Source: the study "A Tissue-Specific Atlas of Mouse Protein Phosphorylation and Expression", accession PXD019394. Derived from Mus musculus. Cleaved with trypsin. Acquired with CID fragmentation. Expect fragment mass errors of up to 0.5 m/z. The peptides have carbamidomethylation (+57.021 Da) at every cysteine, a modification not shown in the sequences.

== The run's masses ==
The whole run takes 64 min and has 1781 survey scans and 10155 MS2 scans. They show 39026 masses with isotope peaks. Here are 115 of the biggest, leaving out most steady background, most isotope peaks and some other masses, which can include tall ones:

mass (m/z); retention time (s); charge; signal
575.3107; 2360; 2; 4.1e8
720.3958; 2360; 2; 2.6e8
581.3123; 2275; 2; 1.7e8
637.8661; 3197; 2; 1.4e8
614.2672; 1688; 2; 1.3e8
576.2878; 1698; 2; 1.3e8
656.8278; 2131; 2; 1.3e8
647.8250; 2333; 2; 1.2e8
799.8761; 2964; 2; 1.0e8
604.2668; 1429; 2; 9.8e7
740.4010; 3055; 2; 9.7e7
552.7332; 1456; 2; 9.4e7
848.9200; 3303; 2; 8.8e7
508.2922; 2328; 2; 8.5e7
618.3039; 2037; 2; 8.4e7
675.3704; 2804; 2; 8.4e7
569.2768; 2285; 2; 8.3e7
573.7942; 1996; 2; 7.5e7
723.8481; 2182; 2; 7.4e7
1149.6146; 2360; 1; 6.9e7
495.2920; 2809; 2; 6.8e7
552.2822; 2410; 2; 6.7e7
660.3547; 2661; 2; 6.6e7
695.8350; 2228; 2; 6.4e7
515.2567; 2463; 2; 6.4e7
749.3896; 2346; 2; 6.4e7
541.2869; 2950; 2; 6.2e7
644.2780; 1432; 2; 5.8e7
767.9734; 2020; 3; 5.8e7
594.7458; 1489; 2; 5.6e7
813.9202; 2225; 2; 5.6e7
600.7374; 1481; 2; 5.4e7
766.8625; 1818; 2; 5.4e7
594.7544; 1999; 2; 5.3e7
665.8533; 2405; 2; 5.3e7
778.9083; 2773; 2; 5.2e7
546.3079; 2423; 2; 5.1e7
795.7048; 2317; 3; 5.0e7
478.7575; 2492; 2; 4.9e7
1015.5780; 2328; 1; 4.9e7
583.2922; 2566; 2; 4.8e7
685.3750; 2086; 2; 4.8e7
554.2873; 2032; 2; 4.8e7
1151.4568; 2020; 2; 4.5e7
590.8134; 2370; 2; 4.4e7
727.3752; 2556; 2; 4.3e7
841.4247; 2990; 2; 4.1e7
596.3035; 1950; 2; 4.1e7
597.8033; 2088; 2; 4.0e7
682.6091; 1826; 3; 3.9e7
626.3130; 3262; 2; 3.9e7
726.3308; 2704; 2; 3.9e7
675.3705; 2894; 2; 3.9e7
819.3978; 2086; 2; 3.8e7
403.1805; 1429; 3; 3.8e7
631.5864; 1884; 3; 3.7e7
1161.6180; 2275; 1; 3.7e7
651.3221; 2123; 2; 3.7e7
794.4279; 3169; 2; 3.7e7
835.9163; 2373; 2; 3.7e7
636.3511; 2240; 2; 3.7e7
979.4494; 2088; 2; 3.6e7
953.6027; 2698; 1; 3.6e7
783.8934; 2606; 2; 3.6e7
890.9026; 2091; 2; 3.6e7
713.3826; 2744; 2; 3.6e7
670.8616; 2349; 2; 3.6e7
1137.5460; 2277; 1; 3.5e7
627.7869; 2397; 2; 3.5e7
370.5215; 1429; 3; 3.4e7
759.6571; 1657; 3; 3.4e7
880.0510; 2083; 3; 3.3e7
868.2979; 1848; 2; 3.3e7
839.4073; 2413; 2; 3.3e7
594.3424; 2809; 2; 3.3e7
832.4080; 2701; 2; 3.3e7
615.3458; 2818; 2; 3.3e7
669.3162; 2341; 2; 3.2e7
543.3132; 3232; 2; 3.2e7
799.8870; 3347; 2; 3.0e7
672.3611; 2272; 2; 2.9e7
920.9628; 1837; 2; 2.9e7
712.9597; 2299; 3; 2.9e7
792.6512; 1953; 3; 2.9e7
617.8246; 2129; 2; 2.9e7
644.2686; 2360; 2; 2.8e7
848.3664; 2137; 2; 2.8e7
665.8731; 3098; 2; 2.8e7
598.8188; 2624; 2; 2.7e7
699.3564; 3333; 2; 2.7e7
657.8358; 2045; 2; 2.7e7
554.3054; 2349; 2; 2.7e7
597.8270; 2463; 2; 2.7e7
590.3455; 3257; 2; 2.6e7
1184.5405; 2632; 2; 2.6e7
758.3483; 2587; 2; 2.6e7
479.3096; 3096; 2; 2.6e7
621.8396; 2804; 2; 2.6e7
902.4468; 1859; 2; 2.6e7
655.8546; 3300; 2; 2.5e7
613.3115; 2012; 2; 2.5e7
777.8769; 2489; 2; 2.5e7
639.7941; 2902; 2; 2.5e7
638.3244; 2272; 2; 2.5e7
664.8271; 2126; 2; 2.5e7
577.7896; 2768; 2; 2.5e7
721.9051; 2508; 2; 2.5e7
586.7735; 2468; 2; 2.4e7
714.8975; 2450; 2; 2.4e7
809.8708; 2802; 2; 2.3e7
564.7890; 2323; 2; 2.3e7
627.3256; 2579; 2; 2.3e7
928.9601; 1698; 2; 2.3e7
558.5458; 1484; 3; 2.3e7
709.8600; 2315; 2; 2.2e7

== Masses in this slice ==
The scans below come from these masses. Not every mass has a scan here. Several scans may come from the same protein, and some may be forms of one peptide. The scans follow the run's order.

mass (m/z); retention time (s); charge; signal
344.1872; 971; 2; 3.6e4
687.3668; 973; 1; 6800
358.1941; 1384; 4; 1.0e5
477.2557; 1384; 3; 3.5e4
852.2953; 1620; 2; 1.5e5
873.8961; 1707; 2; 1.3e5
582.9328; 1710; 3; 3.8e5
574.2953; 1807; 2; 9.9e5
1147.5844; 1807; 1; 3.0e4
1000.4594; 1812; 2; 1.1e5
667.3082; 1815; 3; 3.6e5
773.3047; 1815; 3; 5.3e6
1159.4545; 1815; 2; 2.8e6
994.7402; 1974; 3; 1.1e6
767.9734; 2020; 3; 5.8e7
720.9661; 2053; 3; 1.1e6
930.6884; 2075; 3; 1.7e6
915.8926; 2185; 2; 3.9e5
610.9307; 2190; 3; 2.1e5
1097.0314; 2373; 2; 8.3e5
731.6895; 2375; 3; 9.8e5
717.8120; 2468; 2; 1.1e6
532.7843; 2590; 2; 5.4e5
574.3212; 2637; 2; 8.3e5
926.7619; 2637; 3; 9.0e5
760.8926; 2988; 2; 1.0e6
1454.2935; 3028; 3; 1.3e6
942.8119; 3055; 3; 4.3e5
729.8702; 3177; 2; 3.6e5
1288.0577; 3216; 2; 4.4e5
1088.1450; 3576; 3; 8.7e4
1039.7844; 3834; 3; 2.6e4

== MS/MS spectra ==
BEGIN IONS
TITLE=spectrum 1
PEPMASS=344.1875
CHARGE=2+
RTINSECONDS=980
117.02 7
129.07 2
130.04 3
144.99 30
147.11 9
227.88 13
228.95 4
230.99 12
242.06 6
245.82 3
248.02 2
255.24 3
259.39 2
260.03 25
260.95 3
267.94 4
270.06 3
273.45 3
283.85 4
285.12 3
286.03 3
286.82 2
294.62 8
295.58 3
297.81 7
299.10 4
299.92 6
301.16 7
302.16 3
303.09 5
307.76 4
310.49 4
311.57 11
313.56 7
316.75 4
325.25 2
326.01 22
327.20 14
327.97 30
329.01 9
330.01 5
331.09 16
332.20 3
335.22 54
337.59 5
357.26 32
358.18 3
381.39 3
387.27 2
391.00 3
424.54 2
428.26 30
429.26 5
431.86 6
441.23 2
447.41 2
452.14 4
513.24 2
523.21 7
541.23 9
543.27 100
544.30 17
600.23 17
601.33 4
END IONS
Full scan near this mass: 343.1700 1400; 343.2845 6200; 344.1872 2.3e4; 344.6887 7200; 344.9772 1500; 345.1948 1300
Fragment ions: 147.11 y(1), 357.26 y(3), 428.26 y(4), 543.27 y(5), 600.23 y(6), 144.99 b(2), 260.03 b(3), 331.09 b(4), 541.23 b(6), 129.07 y(1)-H2O, 130.04 y(1)-NH3, 523.21 b(6)-H2O, 117.02 a(2), 335.22 prec-H2O++, 358.18 y(3) isotope, 429.26 y(4) isotope, 544.30 y(5) isotope, 601.33 y(6) isotope
First choice: SGDAPLK - 0.98

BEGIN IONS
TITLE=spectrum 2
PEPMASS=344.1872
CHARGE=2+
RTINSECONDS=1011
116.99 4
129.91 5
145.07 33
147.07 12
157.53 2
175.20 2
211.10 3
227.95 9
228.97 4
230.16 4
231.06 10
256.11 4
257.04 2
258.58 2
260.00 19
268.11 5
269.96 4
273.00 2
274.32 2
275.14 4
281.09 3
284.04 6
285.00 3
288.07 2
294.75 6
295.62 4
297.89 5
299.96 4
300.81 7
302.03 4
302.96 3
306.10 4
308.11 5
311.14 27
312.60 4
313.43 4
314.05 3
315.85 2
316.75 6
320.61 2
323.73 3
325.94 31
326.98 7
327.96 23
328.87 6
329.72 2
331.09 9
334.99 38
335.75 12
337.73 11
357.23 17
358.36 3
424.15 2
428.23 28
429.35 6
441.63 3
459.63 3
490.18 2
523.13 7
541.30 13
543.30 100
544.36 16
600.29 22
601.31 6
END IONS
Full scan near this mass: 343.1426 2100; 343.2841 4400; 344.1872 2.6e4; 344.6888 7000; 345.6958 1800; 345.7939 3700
Same precursor as scan 1. Shared peaks include that scan's b(3), b(4), b(6), y(1), y(3), y(4), y(5) and y(6).
Fragment ions: 147.07 y(1), 357.23 y(3), 428.23 y(4), 543.30 y(5), 600.29 y(6), 145.07 b(2), 260.00 b(3), 331.09 b(4), 541.30 b(6), 523.13 b(6)-H2O, 116.99 a(2), 334.99 prec-H2O++, 358.36 y(3) isotope, 429.35 y(4) isotope, 544.36 y(5) isotope, 601.31 y(6) isotope
First choice: SGDAPLK - 0.98

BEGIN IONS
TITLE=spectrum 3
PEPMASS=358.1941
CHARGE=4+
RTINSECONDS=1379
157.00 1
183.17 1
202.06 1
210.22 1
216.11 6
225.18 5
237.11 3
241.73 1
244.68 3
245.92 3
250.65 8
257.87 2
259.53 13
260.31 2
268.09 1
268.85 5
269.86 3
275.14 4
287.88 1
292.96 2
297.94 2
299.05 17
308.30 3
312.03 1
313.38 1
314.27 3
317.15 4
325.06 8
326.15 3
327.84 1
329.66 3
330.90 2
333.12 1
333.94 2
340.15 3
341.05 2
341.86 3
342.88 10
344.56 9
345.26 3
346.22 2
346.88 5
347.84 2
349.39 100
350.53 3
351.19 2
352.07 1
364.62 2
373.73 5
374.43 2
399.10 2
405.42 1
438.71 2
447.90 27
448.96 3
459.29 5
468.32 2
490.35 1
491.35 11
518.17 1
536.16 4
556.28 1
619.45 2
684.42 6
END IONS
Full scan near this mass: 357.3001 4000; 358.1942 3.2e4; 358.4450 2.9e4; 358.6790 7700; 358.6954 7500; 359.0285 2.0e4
Fragment ions: 459.29 y(4), 684.42 y(7), 342.88 y(7)++, 447.90 y(9)++, 299.05 y(9)+++, 491.35 y(10)++, 275.14 b(2), 536.16 b(5), 373.73 b(7)++
First choice: HHSSSPLPGAKPSK - 0.99

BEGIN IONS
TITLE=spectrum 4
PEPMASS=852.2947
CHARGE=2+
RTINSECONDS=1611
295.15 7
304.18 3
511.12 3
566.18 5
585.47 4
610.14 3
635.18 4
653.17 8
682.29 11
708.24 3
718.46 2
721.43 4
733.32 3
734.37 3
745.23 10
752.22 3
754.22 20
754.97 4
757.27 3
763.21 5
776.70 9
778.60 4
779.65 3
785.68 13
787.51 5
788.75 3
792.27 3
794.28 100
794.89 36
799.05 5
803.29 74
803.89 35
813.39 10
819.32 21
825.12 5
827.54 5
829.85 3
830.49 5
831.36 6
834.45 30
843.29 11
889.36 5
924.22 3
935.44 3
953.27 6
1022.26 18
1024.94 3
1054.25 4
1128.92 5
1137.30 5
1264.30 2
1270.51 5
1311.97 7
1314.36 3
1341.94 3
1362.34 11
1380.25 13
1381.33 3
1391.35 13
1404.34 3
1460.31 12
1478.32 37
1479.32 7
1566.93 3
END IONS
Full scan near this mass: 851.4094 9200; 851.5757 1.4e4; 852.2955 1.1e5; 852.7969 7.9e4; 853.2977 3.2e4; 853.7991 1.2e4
Fragment ions: 304.18 y(2), 566.18 y(4), 733.32 y(5), 935.44 y(7), 1022.26 y(8), 1137.30 y(9), 653.17 y(10)++, 1391.35 y(11), 1478.32 y(12), 682.29 b(6), 635.18 y(5)-H3PO4, 924.22 y(8)-H3PO4, 1380.25 y(12)-H3PO4, 1460.31 y(12)-H2O, 295.15 b(3)-H2O, 752.22 b(7)-NH3, 953.27 b(9)-H2O, 803.29 prec-H3PO4++, 843.29 prec-H2O++, 1381.33 y(12)-H3PO4 isotope, 1479.32 y(12) isotope
First choice: KPSSS[Phospho]DSSDS[Phospho]DFER - 0.30; or KPS[Phospho]SSDSSDS[Phospho]DFER - 0.25; or KPSS[Phospho]SDSSDS[Phospho]DFER - 0.20; or KPSSS[Phospho]DSS[Phospho]DSDFER - 0.10

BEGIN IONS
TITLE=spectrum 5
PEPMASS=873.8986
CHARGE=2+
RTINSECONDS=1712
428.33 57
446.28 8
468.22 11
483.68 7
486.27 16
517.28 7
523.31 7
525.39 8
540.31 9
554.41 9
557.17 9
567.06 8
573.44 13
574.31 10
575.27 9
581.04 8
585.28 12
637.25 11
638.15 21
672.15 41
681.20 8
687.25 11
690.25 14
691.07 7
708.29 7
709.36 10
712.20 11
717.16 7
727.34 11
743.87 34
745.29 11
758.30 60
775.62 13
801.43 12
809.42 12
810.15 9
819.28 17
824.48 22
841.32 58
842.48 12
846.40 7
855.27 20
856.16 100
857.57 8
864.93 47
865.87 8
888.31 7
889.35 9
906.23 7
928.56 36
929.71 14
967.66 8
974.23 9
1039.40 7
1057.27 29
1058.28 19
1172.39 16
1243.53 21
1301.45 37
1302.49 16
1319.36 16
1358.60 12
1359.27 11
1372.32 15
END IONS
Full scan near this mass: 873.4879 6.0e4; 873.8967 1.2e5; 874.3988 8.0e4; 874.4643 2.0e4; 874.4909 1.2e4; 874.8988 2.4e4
Fragment ions: 428.33 y(4), 687.25 y(7), 841.32 y(9), 928.56 y(10), 1057.27 y(11), 1172.39 y(12), 1243.53 y(13), 1358.60 y(14), 743.87 y(15)++, 809.42 y(16)++, 690.25 b(6), 819.28 b(7), 906.23 b(8), 1319.36 b(13), 525.39 y(5)-H2O, 727.34 y(8)-NH3, 1039.40 y(11)-H2O, 486.27 b(4)-H2O, 557.17 b(5)-H2O, 672.15 b(6)-H2O, 888.31 b(8)-H2O, 889.35 b(8)-NH3, 1301.45 b(13)-H2O, 864.93 prec-H2O++, 691.07 b(6) isotope, 842.48 y(9) isotope, 929.71 y(10) isotope, 1058.28 y(11) isotope, 1302.49 b(13)-H2O isotope
First choice: EMKDADESPGSGDAPLK - 0.99

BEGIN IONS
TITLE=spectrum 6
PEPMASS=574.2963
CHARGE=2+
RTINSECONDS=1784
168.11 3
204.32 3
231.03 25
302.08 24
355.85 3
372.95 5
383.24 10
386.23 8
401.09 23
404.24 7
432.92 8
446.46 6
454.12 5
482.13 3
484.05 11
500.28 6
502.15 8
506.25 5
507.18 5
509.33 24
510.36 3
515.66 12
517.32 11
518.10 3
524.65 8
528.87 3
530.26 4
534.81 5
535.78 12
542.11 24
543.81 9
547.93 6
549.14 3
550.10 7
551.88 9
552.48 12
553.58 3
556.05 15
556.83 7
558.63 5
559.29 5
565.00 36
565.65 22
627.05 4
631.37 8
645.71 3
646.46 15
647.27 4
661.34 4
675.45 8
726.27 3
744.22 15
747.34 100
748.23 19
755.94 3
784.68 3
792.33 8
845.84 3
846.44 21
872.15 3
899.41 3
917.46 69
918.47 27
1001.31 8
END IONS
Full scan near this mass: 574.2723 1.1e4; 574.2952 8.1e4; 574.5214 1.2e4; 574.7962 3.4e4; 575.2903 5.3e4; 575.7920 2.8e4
Fragment ions: 404.24 y(3), 517.32 y(4), 646.46 y(5), 747.34 y(6), 846.44 y(7), 917.46 y(8), 231.03 b(2), 302.08 b(3), 401.09 b(4), 502.15 b(5), 631.37 b(6), 744.22 b(7), 1001.31 b(9), 386.23 y(3)-H2O, 500.28 y(4)-NH3, 899.41 y(8)-H2O, 383.24 b(4)-H2O, 484.05 b(5)-H2O, 726.27 b(7)-H2O, 565.00 prec-H2O++, 647.27 y(5) isotope, 748.23 y(6) isotope, 918.47 y(8) isotope
First choice: TEAVTEIQEK - 0.99

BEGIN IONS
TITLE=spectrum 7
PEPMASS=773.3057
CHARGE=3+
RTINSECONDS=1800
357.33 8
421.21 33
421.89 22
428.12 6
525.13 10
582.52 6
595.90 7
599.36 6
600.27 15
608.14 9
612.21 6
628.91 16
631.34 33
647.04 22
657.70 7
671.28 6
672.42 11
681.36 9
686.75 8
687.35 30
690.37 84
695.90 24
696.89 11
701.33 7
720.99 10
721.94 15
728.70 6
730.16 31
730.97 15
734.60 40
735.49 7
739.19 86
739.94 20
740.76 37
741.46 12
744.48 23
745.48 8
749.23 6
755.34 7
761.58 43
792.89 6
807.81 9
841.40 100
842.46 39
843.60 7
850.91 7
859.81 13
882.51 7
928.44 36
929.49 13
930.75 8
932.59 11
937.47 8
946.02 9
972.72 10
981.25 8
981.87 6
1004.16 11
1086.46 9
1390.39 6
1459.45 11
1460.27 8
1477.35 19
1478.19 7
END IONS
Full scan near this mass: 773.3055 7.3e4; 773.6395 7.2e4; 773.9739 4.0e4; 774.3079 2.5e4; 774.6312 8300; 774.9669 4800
Compared with scan 5, the neutral mass is about 571.11 Da heavier. Recurring here: that scan's y(4), y(7), y(9) and y(10). Shifted by that mass: that scan's b(7) to 1390.39 (b(12) here), b(8) to 1477.35 (b(13) here).
Fragment ions: 357.33 y(3), 428.12 y(4), 600.27 y(6), 687.35 y(7), 841.40 y(9), 421.21 y(9)++, 928.44 y(10), 1004.16 y(19)++, 631.34 b(11)++, 1390.39 b(12), 695.90 b(12)++, 1477.35 b(13), 739.19 b(13)++, 859.81 b(16)++, 946.02 b(18)++, 1086.46 b(21)++, 647.04 b(12)-H3PO4++, 686.75 b(12)-H2O++, 1459.45 b(13)-H2O, 690.37 b(13)-H3PO4++, 730.16 b(13)-H2O++, 850.91 b(16)-H2O++, 932.59 b(19)-H3PO4++, 525.13 b(10)-H3PO4++ or y(5)-H2O, 740.76 prec-H3PO4+++, 842.46 y(9) isotope, 929.49 y(10) isotope, 1460.27 b(13)-H2O isotope, 1478.19 b(13) isotope
First choice: S[Phospho]GSEDEM[Oxidation]KDADESPGSGDAPLK - 0.55; or SGS[Phospho]EDEM[Oxidation]KDADESPGSGDAPLK - 0.45

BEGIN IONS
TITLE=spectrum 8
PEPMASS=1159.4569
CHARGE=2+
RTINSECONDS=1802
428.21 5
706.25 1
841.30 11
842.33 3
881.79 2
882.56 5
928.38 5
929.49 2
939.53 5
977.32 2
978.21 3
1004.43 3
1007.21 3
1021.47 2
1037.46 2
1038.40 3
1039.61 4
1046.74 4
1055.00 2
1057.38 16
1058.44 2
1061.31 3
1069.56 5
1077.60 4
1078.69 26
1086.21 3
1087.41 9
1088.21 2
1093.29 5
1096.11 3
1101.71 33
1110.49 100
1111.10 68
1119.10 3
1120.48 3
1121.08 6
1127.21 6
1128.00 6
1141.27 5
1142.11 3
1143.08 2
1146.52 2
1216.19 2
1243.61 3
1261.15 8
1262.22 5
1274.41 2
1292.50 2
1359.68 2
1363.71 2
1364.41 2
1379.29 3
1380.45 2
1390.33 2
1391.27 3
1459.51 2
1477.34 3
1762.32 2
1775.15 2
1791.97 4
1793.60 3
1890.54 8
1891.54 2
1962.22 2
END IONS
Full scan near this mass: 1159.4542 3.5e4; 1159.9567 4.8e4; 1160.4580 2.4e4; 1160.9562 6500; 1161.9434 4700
Compared with scan 5, the neutral mass is about 571.12 Da heavier. Recurring here: that scan's y(4), y(9), y(10), y(11) and y(13). Moved by the same mass: that scan's b(6) to 1261.15 (b(11) here), b(7) to 1390.33 (b(12) here), b(8) to 1477.34 (b(13) here), b(13) to 1890.54 (b(18) here).
Fragment ions: 428.21 y(4), 841.30 y(9), 928.38 y(10), 1057.38 y(11), 1243.61 y(13), 939.53 y(18)++, 1087.41 y(20)++, 1261.15 b(11), 1390.33 b(12), 1477.34 b(13), 1890.54 b(18), 1038.40 y(20)-H3PO4++, 977.32 b(9)-H3PO4, 1379.29 b(13)-H3PO4, 1037.46 b(21)-H3PO4++, 1078.69 y(20)-H2O++ or y(20)-NH3++, 1110.49 prec-H3PO4++, 842.33 y(9) isotope, 929.49 y(10) isotope, 1058.44 y(11) isotope, 1262.22 b(11) isotope, 1380.45 b(13)-H3PO4 isotope, 1891.54 b(18) isotope
First choice: SGS[Phospho]EDEM[Oxidation]KDADESPGSGDAPLK - 0.95; or S[Phospho]GSEDEM[Oxidation]KDADESPGSGDAPLK - 0.05

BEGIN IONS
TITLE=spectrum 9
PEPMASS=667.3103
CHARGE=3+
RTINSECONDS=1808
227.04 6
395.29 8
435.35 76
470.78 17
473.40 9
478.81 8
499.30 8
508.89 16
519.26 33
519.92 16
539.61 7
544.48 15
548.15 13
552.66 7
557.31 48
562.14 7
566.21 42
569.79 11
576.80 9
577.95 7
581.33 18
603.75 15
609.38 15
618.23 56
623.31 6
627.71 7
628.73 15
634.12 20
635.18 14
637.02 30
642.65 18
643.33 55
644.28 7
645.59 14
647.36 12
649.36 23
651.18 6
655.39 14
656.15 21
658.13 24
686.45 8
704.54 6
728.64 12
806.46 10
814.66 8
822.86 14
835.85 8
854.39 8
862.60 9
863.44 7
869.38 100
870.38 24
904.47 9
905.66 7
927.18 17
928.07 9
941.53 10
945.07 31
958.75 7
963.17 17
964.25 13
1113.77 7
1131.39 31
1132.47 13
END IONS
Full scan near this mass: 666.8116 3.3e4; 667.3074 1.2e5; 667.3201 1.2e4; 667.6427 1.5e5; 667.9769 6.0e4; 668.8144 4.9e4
Fragment ions: 643.33 y(6), 869.38 y(8), 435.35 y(8)++, 470.78 y(9)++, 519.26 y(10)++, 569.79 y(11)++, 634.12 y(12)++, 822.86 y(16)++, 609.38 y(17)+++, 963.17 b(9), 1131.39 b(11), 566.21 b(11)++, 904.47 y(17)-H2O++, 557.31 b(11)-H2O++, 854.39 b(17)-H2O++, 814.66 b(17)-H3PO4++ or y(16)-NH3++, 644.28 y(6) isotope, 870.38 y(8) isotope, 964.25 b(9) isotope, 1132.47 b(11) isotope
First choice: SST[Phospho]PSHGQTPAPEPISAQK - 0.45; or SS[Phospho]TPSHGQTPAPEPISAQK - 0.30; or S[Phospho]STPSHGQTPAPEPISAQK - 0.20

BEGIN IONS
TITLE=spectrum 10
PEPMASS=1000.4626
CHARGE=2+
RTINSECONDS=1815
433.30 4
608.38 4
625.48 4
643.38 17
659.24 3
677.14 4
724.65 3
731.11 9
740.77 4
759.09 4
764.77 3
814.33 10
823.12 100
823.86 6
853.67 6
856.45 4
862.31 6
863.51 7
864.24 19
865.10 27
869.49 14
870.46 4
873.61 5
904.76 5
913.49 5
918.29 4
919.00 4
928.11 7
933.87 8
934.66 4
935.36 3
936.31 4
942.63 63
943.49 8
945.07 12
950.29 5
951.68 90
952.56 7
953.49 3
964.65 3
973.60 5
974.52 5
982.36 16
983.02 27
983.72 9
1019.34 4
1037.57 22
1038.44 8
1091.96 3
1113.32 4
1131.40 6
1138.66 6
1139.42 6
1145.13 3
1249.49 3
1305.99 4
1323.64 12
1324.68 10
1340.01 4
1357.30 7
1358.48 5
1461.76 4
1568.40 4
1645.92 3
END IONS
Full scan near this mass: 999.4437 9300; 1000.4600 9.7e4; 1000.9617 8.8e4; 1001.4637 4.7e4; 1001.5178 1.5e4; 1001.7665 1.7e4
Fragment ions: 643.38 y(6), 869.49 y(8), 1037.57 y(10), 1138.66 y(11), 1323.64 y(13), 731.11 y(14)++, 823.12 y(16)++, 913.49 y(17)++, 677.14 b(6), 862.31 b(8), 1131.40 b(11), 659.24 b(6)-H2O, 935.36 a(9), 951.68 prec-H3PO4++, 870.46 y(8) isotope, 1038.44 y(10) isotope, 1324.68 y(13) isotope
First choice: SST[Phospho]PSHGQTPAPEPISAQK - 0.85; or SS[Phospho]TPSHGQTPAPEPISAQK - 0.05; or S[Phospho]STPSHGQTPAPEPISAQK - 0.05

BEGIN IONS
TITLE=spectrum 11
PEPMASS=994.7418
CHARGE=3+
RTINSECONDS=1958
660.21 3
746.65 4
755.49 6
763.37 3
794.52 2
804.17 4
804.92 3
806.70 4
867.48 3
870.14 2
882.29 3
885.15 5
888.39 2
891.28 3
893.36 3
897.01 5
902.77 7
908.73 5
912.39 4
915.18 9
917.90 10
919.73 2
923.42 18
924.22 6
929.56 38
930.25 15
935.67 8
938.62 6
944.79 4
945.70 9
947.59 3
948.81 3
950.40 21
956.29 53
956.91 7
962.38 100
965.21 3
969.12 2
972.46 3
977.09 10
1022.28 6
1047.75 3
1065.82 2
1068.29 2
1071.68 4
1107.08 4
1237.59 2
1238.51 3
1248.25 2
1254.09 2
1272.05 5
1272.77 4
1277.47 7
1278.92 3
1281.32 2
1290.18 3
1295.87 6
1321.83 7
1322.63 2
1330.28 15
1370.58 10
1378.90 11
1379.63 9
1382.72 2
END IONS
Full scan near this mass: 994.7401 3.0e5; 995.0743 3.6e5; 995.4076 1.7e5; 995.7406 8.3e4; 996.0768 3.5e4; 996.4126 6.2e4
Fragment ions: none
First choice: no confident match

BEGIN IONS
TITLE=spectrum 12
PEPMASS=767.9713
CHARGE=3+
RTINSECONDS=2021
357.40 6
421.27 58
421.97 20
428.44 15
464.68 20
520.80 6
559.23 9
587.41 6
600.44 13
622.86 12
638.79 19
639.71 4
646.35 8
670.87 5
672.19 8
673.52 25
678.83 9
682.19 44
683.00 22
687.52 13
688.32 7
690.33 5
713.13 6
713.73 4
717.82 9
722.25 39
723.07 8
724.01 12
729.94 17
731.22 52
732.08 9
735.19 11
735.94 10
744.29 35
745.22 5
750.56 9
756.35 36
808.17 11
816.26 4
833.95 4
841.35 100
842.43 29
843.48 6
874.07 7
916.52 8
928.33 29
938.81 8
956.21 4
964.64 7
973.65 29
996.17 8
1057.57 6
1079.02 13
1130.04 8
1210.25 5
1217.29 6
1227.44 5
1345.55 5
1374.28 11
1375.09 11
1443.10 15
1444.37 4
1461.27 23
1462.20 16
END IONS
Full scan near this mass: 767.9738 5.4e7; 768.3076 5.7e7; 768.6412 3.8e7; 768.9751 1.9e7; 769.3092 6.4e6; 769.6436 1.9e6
Relative to scan 8, this peptide measures about 16.01 Da lighter. Recurring here: that scan's y(4), y(9), y(10) and y(11). Moved by the same mass: that scan's b(12) to 1374.28, b(13) to 1461.27.
Fragment ions: 357.40 y(3), 428.44 y(4), 600.44 y(6), 744.29 y(8), 841.35 y(9), 421.27 y(9)++, 928.33 y(10), 464.68 y(10)++, 1057.57 y(11), 874.07 y(17)++, 996.17 y(19)++, 816.26 b(7), 1374.28 b(12), 1461.27 b(13), 731.22 b(13)++, 808.17 b(15)++, 973.65 b(19)++, 670.87 y(14)-H2O++, 1227.44 b(11)-H2O, 638.79 b(12)-H3PO4++, 678.83 b(12)-H2O++, 1444.37 b(13)-NH3, 682.19 b(13)-H3PO4++, 722.25 b(13)-H2O++, 745.22 y(8) isotope, 842.43 y(9) isotope, 1375.09 b(12) isotope, 1462.20 b(13) isotope
First choice: SGS[Phospho]EDEMKDADESPGSGDAPLK - 0.70; or S[Phospho]GSEDEMKDADESPGSGDAPLK - 0.30

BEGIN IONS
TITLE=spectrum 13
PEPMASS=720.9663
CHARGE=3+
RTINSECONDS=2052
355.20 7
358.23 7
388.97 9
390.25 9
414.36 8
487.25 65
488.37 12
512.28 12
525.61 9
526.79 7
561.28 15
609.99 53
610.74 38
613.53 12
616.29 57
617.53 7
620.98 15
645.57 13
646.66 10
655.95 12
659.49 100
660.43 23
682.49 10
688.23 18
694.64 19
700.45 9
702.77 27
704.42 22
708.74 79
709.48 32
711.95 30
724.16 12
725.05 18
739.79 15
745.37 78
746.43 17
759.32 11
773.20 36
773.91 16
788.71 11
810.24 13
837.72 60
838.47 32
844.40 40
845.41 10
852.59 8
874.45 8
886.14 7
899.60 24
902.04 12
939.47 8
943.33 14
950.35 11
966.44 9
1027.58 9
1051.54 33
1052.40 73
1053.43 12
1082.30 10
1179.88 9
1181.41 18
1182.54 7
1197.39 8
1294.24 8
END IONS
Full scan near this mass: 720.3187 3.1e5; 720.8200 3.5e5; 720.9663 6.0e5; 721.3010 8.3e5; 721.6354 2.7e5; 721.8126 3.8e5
Fragment ions: 390.25 y(3), 487.25 y(4), 616.29 y(5), 745.37 y(6), 844.40 y(7), 874.45 y(14)++, 414.36 b(4), 609.99 b(10)++, 708.74 b(12)++, 773.20 b(13)++, 886.14 b(15)++, 950.35 b(16)++, 837.72 b(14)++ or b(15)-H3PO4++, 943.33 y(8) or b(8)-NH3, 488.37 y(4) isotope, 746.43 y(6) isotope
First choice: ASRVPS[Phospho]S[Phospho]DEEVVEEPQSR - 0.60; or AS[Phospho]RVPS[Phospho]SDEEVVEEPQSR - 0.20; or AS[Phospho]RVPSS[Phospho]DEEVVEEPQSR - 0.20

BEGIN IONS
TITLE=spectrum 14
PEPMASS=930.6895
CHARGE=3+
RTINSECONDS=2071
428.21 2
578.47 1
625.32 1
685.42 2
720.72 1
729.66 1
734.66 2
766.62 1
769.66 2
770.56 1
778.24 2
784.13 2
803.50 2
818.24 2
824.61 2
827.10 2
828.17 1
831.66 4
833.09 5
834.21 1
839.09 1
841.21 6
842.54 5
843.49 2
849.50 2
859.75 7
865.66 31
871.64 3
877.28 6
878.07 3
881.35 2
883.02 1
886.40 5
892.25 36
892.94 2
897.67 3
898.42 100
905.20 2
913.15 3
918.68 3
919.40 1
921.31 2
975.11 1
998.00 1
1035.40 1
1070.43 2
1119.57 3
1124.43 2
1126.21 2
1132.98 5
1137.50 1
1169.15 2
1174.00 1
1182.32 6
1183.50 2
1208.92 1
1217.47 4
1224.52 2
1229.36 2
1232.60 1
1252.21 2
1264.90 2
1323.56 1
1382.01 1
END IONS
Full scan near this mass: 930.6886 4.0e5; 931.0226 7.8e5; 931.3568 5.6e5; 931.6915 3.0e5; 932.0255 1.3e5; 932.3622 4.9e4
Fragment ions: 428.21 y(4), 784.13 y(15)++, 769.66 b(13)++, 892.25 b(15)++, 1124.43 b(20)++, 778.24 b(14)-H3PO4++, 886.40 b(16)-H3PO4++, 1132.98 b(21)-H3PO4++, 898.42 prec-H3PO4+++
First choice: LS[Phospho]KSGS[Phospho]EDEMKDADESPGS[Phospho]GDAPLK - 0.25; or LS[Phospho]KSGS[Phospho]EDEMKDADES[Phospho]PGSGDAPLK - 0.25; or LSKS[Phospho]GS[Phospho]EDEMKDADESPGS[Phospho]GDAPLK - 0.15; or LSKS[Phospho]GS[Phospho]EDEMKDADES[Phospho]PGSGDAPLK - 0.15

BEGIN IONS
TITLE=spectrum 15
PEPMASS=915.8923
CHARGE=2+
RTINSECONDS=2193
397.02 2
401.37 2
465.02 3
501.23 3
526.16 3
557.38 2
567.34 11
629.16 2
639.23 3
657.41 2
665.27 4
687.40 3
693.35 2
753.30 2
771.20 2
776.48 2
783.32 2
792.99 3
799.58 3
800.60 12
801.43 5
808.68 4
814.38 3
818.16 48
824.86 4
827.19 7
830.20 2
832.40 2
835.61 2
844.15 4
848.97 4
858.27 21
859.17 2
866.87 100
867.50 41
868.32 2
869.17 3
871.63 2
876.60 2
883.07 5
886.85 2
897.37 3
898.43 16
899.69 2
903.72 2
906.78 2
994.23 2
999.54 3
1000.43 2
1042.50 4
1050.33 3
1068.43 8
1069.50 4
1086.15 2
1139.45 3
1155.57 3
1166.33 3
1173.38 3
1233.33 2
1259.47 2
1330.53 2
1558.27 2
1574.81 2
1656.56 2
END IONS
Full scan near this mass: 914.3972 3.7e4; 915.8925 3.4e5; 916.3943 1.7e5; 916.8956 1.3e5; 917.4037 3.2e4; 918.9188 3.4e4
Fragment ions: 401.37 y(3), 665.27 y(5), 501.23 b(4), 799.58 b(8), 999.54 b(10), 1166.33 b(11), 567.34 y(5)-H3PO4, 814.38 y(6)-H2O, 1068.43 b(11)-H3PO4, 858.27 a(9), 866.87 prec-H3PO4++, 1000.43 b(10) isotope, 1069.50 b(11)-H3PO4 isotope
First choice: TRNEAGGLSLS[Phospho]PS[Phospho]PER - 0.99

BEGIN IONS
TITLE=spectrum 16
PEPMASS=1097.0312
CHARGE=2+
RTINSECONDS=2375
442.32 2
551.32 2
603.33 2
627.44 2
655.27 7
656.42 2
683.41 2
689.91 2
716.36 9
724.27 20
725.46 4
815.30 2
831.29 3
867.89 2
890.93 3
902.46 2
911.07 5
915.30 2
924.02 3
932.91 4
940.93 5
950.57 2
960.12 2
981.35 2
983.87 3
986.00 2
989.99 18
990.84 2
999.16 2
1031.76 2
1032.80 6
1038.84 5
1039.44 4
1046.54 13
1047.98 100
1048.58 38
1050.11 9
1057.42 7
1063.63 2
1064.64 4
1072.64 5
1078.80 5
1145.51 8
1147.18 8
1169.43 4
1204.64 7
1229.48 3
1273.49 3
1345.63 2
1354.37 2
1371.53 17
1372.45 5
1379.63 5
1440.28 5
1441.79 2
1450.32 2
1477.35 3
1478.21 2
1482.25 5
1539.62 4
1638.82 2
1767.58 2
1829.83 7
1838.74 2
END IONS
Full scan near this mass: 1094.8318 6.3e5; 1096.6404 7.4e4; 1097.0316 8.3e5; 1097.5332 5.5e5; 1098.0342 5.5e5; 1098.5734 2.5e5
Fragment ions: 716.36 y(7), 831.29 y(8), 1046.54 y(11), 1145.51 y(12), 1371.53 y(14), 932.91 y(18)++, 989.99 y(19)++, 655.27 b(6), 1204.64 b(11), 1539.62 y(16)-H3PO4, 940.93 y(19)-H3PO4++, 724.27 b(7)-H3PO4, 950.57 b(9)-H3PO4, 1273.49 b(12)-H2O, 1345.63 b(13)-NH3, 1379.63 b(14)-H3PO4, 1829.83 b(18)-H2O, 911.07 b(19)-H3PO4++, 627.44 a(6), 1047.98 prec-H3PO4++, 656.42 b(6) isotope, 725.46 b(7)-H3PO4 isotope, 1372.45 y(14) isotope
First choice: VDNARVS[Phospho]PEVGSADVASIAQK - 0.99

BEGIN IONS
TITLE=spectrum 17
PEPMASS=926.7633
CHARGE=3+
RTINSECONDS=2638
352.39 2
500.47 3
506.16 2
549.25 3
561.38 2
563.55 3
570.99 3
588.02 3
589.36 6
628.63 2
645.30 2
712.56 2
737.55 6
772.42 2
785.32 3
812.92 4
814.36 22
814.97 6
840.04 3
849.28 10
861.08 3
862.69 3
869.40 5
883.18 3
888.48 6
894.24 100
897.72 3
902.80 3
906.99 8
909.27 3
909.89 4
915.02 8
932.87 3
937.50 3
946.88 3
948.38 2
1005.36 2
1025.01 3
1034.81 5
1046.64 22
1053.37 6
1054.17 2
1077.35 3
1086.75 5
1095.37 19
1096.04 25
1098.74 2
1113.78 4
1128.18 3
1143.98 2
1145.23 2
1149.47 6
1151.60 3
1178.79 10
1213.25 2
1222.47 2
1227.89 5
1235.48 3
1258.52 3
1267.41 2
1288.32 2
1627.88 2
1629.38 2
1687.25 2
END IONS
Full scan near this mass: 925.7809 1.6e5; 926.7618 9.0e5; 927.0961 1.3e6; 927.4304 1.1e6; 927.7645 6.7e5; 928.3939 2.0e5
Fragment ions: 549.25 y(5), 849.28 y(7), 948.38 y(8), 1149.47 y(11), 737.55 y(15)++, 1627.88 y(17), 814.36 y(17)++, 1095.37 y(22)++, 589.36 b(5), 1046.64 y(22)-H3PO4++, 1128.18 y(23)-H3PO4++, 1178.79 y(24)-H3PO4++, 1235.48 y(25)-H3PO4++, 869.40 b(8)-H2O, 1053.37 b(10)-H3PO4, 906.99 b(19)-H2O++, 894.24 prec-H3PO4+++
First choice: LPNTYPNSPS[Phospho]PGPGGLGGSVHYATMAR - 0.60; or LPNTYPNS[Phospho]PSPGPGGLGGSVHYATMAR - 0.35

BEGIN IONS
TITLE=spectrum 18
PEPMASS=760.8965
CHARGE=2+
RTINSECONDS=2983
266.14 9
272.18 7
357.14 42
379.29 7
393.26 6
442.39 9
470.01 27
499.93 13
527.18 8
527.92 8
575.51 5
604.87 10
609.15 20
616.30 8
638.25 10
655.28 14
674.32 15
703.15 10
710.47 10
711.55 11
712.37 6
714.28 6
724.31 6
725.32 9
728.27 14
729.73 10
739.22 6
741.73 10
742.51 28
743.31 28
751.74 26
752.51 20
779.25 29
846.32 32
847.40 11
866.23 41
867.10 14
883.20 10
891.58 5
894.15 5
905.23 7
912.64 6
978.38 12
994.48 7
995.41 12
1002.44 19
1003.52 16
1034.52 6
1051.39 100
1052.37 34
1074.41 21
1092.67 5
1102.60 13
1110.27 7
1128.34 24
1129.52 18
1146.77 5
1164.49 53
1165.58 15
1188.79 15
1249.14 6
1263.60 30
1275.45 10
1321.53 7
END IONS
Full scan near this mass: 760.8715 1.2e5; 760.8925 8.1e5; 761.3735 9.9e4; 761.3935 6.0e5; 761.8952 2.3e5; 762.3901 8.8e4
Fragment ions: 393.26 y(3), 609.15 y(5), 779.25 y(7), 866.23 y(8), 994.48 y(9), 1051.39 y(10), 1164.49 y(11), 1263.60 y(12), 357.14 b(3), 470.01 b(4), 527.18 b(5), 655.28 b(6), 1128.34 b(11), 1275.45 b(12), 1034.52 y(10)-NH3, 638.25 b(6)-NH3, 724.31 b(7)-H2O, 725.32 b(7)-NH3, 894.15 b(9)-H2O, 995.41 b(10)-H2O, 1110.27 b(11)-H2O, 714.28 a(7), 751.74 prec-H2O++, 867.10 y(8) isotope, 1052.37 y(10) isotope, 1129.52 b(11) isotope, 1165.58 y(11) isotope
First choice: PCVLGQSGITDFVK - 0.99

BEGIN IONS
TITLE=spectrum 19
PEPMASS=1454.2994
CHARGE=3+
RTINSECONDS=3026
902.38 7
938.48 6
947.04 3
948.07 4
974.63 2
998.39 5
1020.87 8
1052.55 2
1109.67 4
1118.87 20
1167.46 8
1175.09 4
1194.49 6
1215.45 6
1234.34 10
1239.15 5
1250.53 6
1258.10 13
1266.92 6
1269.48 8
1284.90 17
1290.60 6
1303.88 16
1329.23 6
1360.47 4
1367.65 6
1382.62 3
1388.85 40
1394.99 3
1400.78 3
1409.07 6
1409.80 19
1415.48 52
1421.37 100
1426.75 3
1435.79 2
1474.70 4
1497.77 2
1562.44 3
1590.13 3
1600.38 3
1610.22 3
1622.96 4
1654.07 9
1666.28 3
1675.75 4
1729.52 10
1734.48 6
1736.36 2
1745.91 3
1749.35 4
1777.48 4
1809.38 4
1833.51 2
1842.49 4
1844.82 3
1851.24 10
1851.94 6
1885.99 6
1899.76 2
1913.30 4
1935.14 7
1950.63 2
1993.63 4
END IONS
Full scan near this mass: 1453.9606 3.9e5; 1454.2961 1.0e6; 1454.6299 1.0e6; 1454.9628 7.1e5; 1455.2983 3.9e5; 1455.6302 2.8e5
Fragment ions: 902.38 y(8), 1250.53 y(11), 1020.87 y(18)++, 1118.87 y(20)++, 1175.09 y(21)++, 1303.88 y(23)++, 1610.22 y(28)++, 1851.24 y(32)++, 1899.76 y(33)++, 1258.10 y(34)-H3PO4+++, 1993.63 b(18)-H2O, 1284.90 y(34)-H2O+++ or y(34)-NH3+++, 1409.80 y(25)-H2O++ or b(25)-NH3++, 1729.52 b(32)-H3PO4++ or b(31)++, 1421.37 prec-H3PO4+++
First choice: SNSSDAPGEES[Phospho]S[Phospho]SETEKEIPVEQKEGAFSNFPISEETVK as its M+1 isotope - 0.15; or SNSSDAPGEES[Phospho]SS[Phospho]ETEKEIPVEQKEGAFSNFPISEETVK as its M+1 isotope - 0.15; or SNSSDAPGEES[Phospho]SSET[Phospho]EKEIPVEQKEGAFSNFPISEETVK as its M+1 isotope - 0.10; or SNSSDAPGEESS[Phospho]S[Phospho]ETEKEIPVEQKEGAFSNFPISEETVK as its M+1 isotope - 0.05

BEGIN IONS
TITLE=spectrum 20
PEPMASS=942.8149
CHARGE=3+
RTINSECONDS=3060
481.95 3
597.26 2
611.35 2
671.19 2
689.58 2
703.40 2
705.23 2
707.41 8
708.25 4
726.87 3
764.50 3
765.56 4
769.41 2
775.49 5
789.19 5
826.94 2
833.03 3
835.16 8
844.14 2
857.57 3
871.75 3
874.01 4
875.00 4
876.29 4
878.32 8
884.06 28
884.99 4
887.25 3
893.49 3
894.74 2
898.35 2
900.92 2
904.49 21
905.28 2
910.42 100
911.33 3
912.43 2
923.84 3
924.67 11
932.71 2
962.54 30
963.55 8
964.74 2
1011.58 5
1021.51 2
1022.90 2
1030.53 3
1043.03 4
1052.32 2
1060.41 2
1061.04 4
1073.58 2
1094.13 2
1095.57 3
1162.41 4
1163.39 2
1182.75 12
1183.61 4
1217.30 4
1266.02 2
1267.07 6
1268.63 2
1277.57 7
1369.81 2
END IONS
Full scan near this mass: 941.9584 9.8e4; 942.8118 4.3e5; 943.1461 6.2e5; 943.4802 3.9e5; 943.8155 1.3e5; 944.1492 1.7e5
Fragment ions: 707.41 y(6), 764.50 y(7), 962.54 y(9), 1182.75 y(22)++, 597.26 b(10)++, 775.49 b(13)++, 833.03 b(14)++, 876.29 b(15)++, 1217.30 y(23)-H3PO4++, 1095.57 b(10)-H3PO4, 924.67 b(16)-NH3++, 1011.58 b(19)-H3PO4++, 884.06 b(16)-H3PO4++ or b(7), 910.42 prec-H3PO4+++, 708.25 y(6) isotope, 963.55 y(9) isotope
First choice: S[Phospho]KS[Phospho]PPKVPIVIQDDSLPTGPPPQIR - 0.98

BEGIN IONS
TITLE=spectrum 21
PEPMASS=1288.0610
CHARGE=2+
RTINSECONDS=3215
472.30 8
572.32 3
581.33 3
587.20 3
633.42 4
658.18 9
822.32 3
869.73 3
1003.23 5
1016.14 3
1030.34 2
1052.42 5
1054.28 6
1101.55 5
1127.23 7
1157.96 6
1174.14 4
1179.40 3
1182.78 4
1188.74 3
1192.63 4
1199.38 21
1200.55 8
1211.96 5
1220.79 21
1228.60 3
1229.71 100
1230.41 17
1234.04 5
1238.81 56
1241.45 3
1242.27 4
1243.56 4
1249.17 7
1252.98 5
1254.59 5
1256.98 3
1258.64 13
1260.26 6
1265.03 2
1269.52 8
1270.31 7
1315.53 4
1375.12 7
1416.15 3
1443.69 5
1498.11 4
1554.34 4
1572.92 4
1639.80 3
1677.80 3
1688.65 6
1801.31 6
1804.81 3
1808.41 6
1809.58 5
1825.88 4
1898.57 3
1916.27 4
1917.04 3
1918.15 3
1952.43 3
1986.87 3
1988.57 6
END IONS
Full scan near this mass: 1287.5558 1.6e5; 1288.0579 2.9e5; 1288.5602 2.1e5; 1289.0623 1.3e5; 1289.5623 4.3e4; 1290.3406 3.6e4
Fragment ions: 472.30 y(4), 587.20 y(5), 658.18 y(6), 1199.38 y(10), 1443.69 y(12), 1101.55 y(18)++, 1157.96 y(19)++, 1260.26 b(11), 1054.28 y(9)-NH3, 1052.42 y(18)-H3PO4++, 1242.27 b(11)-H2O, 1898.57 b(16)-H2O, 1238.81 prec-H3PO4++, 1200.55 y(10) isotope
First choice: TSALLFSS[Phospho]DEEDQWNIADSHTK as its M+1 isotope - 0.50; or TSALLFS[Phospho]SDEEDQWNIADSHTK as its M+1 isotope - 0.40

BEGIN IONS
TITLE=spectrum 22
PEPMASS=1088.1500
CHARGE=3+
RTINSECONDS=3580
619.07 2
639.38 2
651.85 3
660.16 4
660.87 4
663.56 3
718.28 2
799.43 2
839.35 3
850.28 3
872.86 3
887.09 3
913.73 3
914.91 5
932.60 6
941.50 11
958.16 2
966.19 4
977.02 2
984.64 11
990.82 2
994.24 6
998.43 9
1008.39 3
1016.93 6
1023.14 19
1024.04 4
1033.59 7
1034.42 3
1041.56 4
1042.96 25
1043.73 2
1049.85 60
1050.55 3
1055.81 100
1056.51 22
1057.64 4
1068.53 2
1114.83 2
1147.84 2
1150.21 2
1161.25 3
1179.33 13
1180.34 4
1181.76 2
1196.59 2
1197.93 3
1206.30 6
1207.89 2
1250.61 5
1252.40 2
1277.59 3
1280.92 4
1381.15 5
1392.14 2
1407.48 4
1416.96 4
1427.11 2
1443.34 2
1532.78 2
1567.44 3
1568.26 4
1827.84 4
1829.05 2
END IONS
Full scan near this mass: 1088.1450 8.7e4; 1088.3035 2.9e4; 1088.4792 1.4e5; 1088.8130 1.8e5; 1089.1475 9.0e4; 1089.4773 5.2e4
Fragment ions: 1179.33 y(10), 1250.61 y(11), 1827.84 y(15), 850.28 b(6), 941.50 b(14)++, 799.43 b(13)-H3PO4++, 958.16 b(15)-H3PO4++, 1056.51 a(8), 984.64 y(17)-H3PO4++ or y(24)-NH3+++, 1055.81 prec-H3PO4+++, 1180.34 y(10) isotope
First choice: T[Phospho]IQRRDSFIGT[Phospho]PYWMAPEVVMCETSK - 0.40; or T[Phospho]IQRRDS[Phospho]FIGTPYWMAPEVVMCETSK - 0.30; or TIQRRDS[Phospho]FIGT[Phospho]PYWMAPEVVMCETSK - 0.20

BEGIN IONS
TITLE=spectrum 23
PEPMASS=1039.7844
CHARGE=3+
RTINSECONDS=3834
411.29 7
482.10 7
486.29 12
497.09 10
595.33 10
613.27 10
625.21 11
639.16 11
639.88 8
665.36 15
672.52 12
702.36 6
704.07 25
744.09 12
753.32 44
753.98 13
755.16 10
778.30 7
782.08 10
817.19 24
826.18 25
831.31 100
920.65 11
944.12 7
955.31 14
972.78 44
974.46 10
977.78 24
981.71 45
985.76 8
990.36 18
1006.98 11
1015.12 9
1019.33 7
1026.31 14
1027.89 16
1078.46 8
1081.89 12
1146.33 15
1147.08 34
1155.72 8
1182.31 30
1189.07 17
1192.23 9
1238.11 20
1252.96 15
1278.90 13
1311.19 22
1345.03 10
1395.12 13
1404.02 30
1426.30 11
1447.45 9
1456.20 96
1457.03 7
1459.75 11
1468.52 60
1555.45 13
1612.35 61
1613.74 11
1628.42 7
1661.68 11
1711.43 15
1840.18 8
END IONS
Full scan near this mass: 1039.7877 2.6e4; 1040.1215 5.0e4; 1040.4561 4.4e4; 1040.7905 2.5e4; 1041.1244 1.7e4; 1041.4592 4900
Fragment ions: 497.09 y(4), 826.18 y(7), 955.31 y(8), 1026.31 y(9), 1456.20 y(13), 1555.45 y(14), 1612.35 y(15), 1711.43 y(16), 1252.96 y(22)++, 1345.03 y(24)++, 613.27 b(6), 639.16 b(11)++, 704.07 b(12)++, 753.32 b(13)++, 782.08 b(14)++, 1661.68 b(15), 831.31 b(15)++, 981.71 b(18)++, 1081.89 b(20)++, 1146.33 b(21)++, 1182.31 b(22)++, 1311.19 b(24)++, 1404.02 b(26)++, 1468.52 b(27)++, 482.10 b(5)-H2O, 972.78 b(18)-H2O++, 1395.12 b(26)-H2O++, 1457.03 y(13) isotope
First choice: EDLAALEKDYEEVGVDSVEAEAEEGEEY - 0.99

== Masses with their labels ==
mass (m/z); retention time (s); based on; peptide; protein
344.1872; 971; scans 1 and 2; SGDAPLK; Clgn
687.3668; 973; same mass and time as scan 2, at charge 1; SGDAPLK; Clgn
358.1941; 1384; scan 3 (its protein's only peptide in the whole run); HHSSSPLPGAKPSK; Kansl3 (rests on one peptide)
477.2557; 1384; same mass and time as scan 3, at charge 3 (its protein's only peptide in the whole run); HHSSSPLPGAKPSK; Kansl3 (rests on one peptide)
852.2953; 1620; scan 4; KPSSS[Phospho]DSSDS[Phospho]DFER (site uncertain); Top2a
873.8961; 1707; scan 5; EMKDADESPGSGDAPLK; Clgn
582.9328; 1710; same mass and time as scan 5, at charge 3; EMKDADESPGSGDAPLK; Clgn
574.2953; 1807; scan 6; TEAVTEIQEK; Ddx21
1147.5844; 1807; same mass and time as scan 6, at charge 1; TEAVTEIQEK; Ddx21
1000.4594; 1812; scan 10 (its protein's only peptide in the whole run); SST[Phospho]PSHGQTPAPEPISAQK (site uncertain); Bcl9 (rests on one peptide)
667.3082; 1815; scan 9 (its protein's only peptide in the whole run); SST[Phospho]PSHGQTPAPEPISAQK (site uncertain); Bcl9 (rests on one peptide)
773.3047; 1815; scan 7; S[Phospho]GSEDEM[Oxidation]KDADESPGSGDAPLK (site uncertain); Clgn
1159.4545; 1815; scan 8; SGS[Phospho]EDEM[Oxidation]KDADESPGSGDAPLK (site uncertain); Clgn
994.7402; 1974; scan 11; no label; -
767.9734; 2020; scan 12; SGS[Phospho]EDEMKDADESPGSGDAPLK (site uncertain); Clgn
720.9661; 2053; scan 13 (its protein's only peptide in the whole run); ASRVPS[Phospho]S[Phospho]DEEVVEEPQSR (site uncertain); Tnks1bp1 (rests on one peptide)
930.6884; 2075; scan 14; LS[Phospho]KSGS[Phospho]EDEMKDADESPGS[Phospho]GDAPLK (only a guess); Clgn, if the peptide is right
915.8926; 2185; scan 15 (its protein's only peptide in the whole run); TRNEAGGLSLS[Phospho]PS[Phospho]PER; Scarf2 (rests on one peptide)
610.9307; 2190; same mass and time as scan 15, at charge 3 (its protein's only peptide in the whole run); TRNEAGGLSLS[Phospho]PS[Phospho]PER; Scarf2 (rests on one peptide)
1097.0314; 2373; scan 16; VDNARVS[Phospho]PEVGSADVASIAQK; Washc2
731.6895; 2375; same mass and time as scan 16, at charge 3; VDNARVS[Phospho]PEVGSADVASIAQK; Washc2
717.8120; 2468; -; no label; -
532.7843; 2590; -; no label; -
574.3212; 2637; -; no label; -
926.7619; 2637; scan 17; LPNTYPNSPS[Phospho]PGPGGLGGSVHYATMAR (site uncertain); Dock7
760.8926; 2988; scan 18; PCVLGQSGITDFVK; Ldhc
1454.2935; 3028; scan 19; SNSSDAPGEES[Phospho]S[Phospho]SETEKEIPVEQKEGAFSNFPISEETVK as its M+1 isotope (only a guess); Ddx21, if the peptide is right
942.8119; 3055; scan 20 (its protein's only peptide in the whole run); S[Phospho]KS[Phospho]PPKVPIVIQDDSLPTGPPPQIR; Szrd1 (rests on one peptide)
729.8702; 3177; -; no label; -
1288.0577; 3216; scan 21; TSALLFSS[Phospho]DEEDQWNIADSHTK as its M+1 isotope (site uncertain); Washc2
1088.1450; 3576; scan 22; T[Phospho]IQRRDSFIGT[Phospho]PYWMAPEVVMCETSK (site uncertain); Slk
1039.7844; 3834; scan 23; EDLAALEKDYEEVGVDSVEAEAEEGEEY; Tuba3a

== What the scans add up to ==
- Scans 1, 2, 5, 7, 8 and 12: 3 peptides of Calmegin (Clgn, P52194). These scans cover residues 580-601 of its 611 residues. Scan 14 may belong here too.
- Scans 16 and 21: 2 peptides of WASH complex subunit 2 (Washc2, Q6PGL7). These scans cover residues 607-628 and 741-761 of its 1334 residues.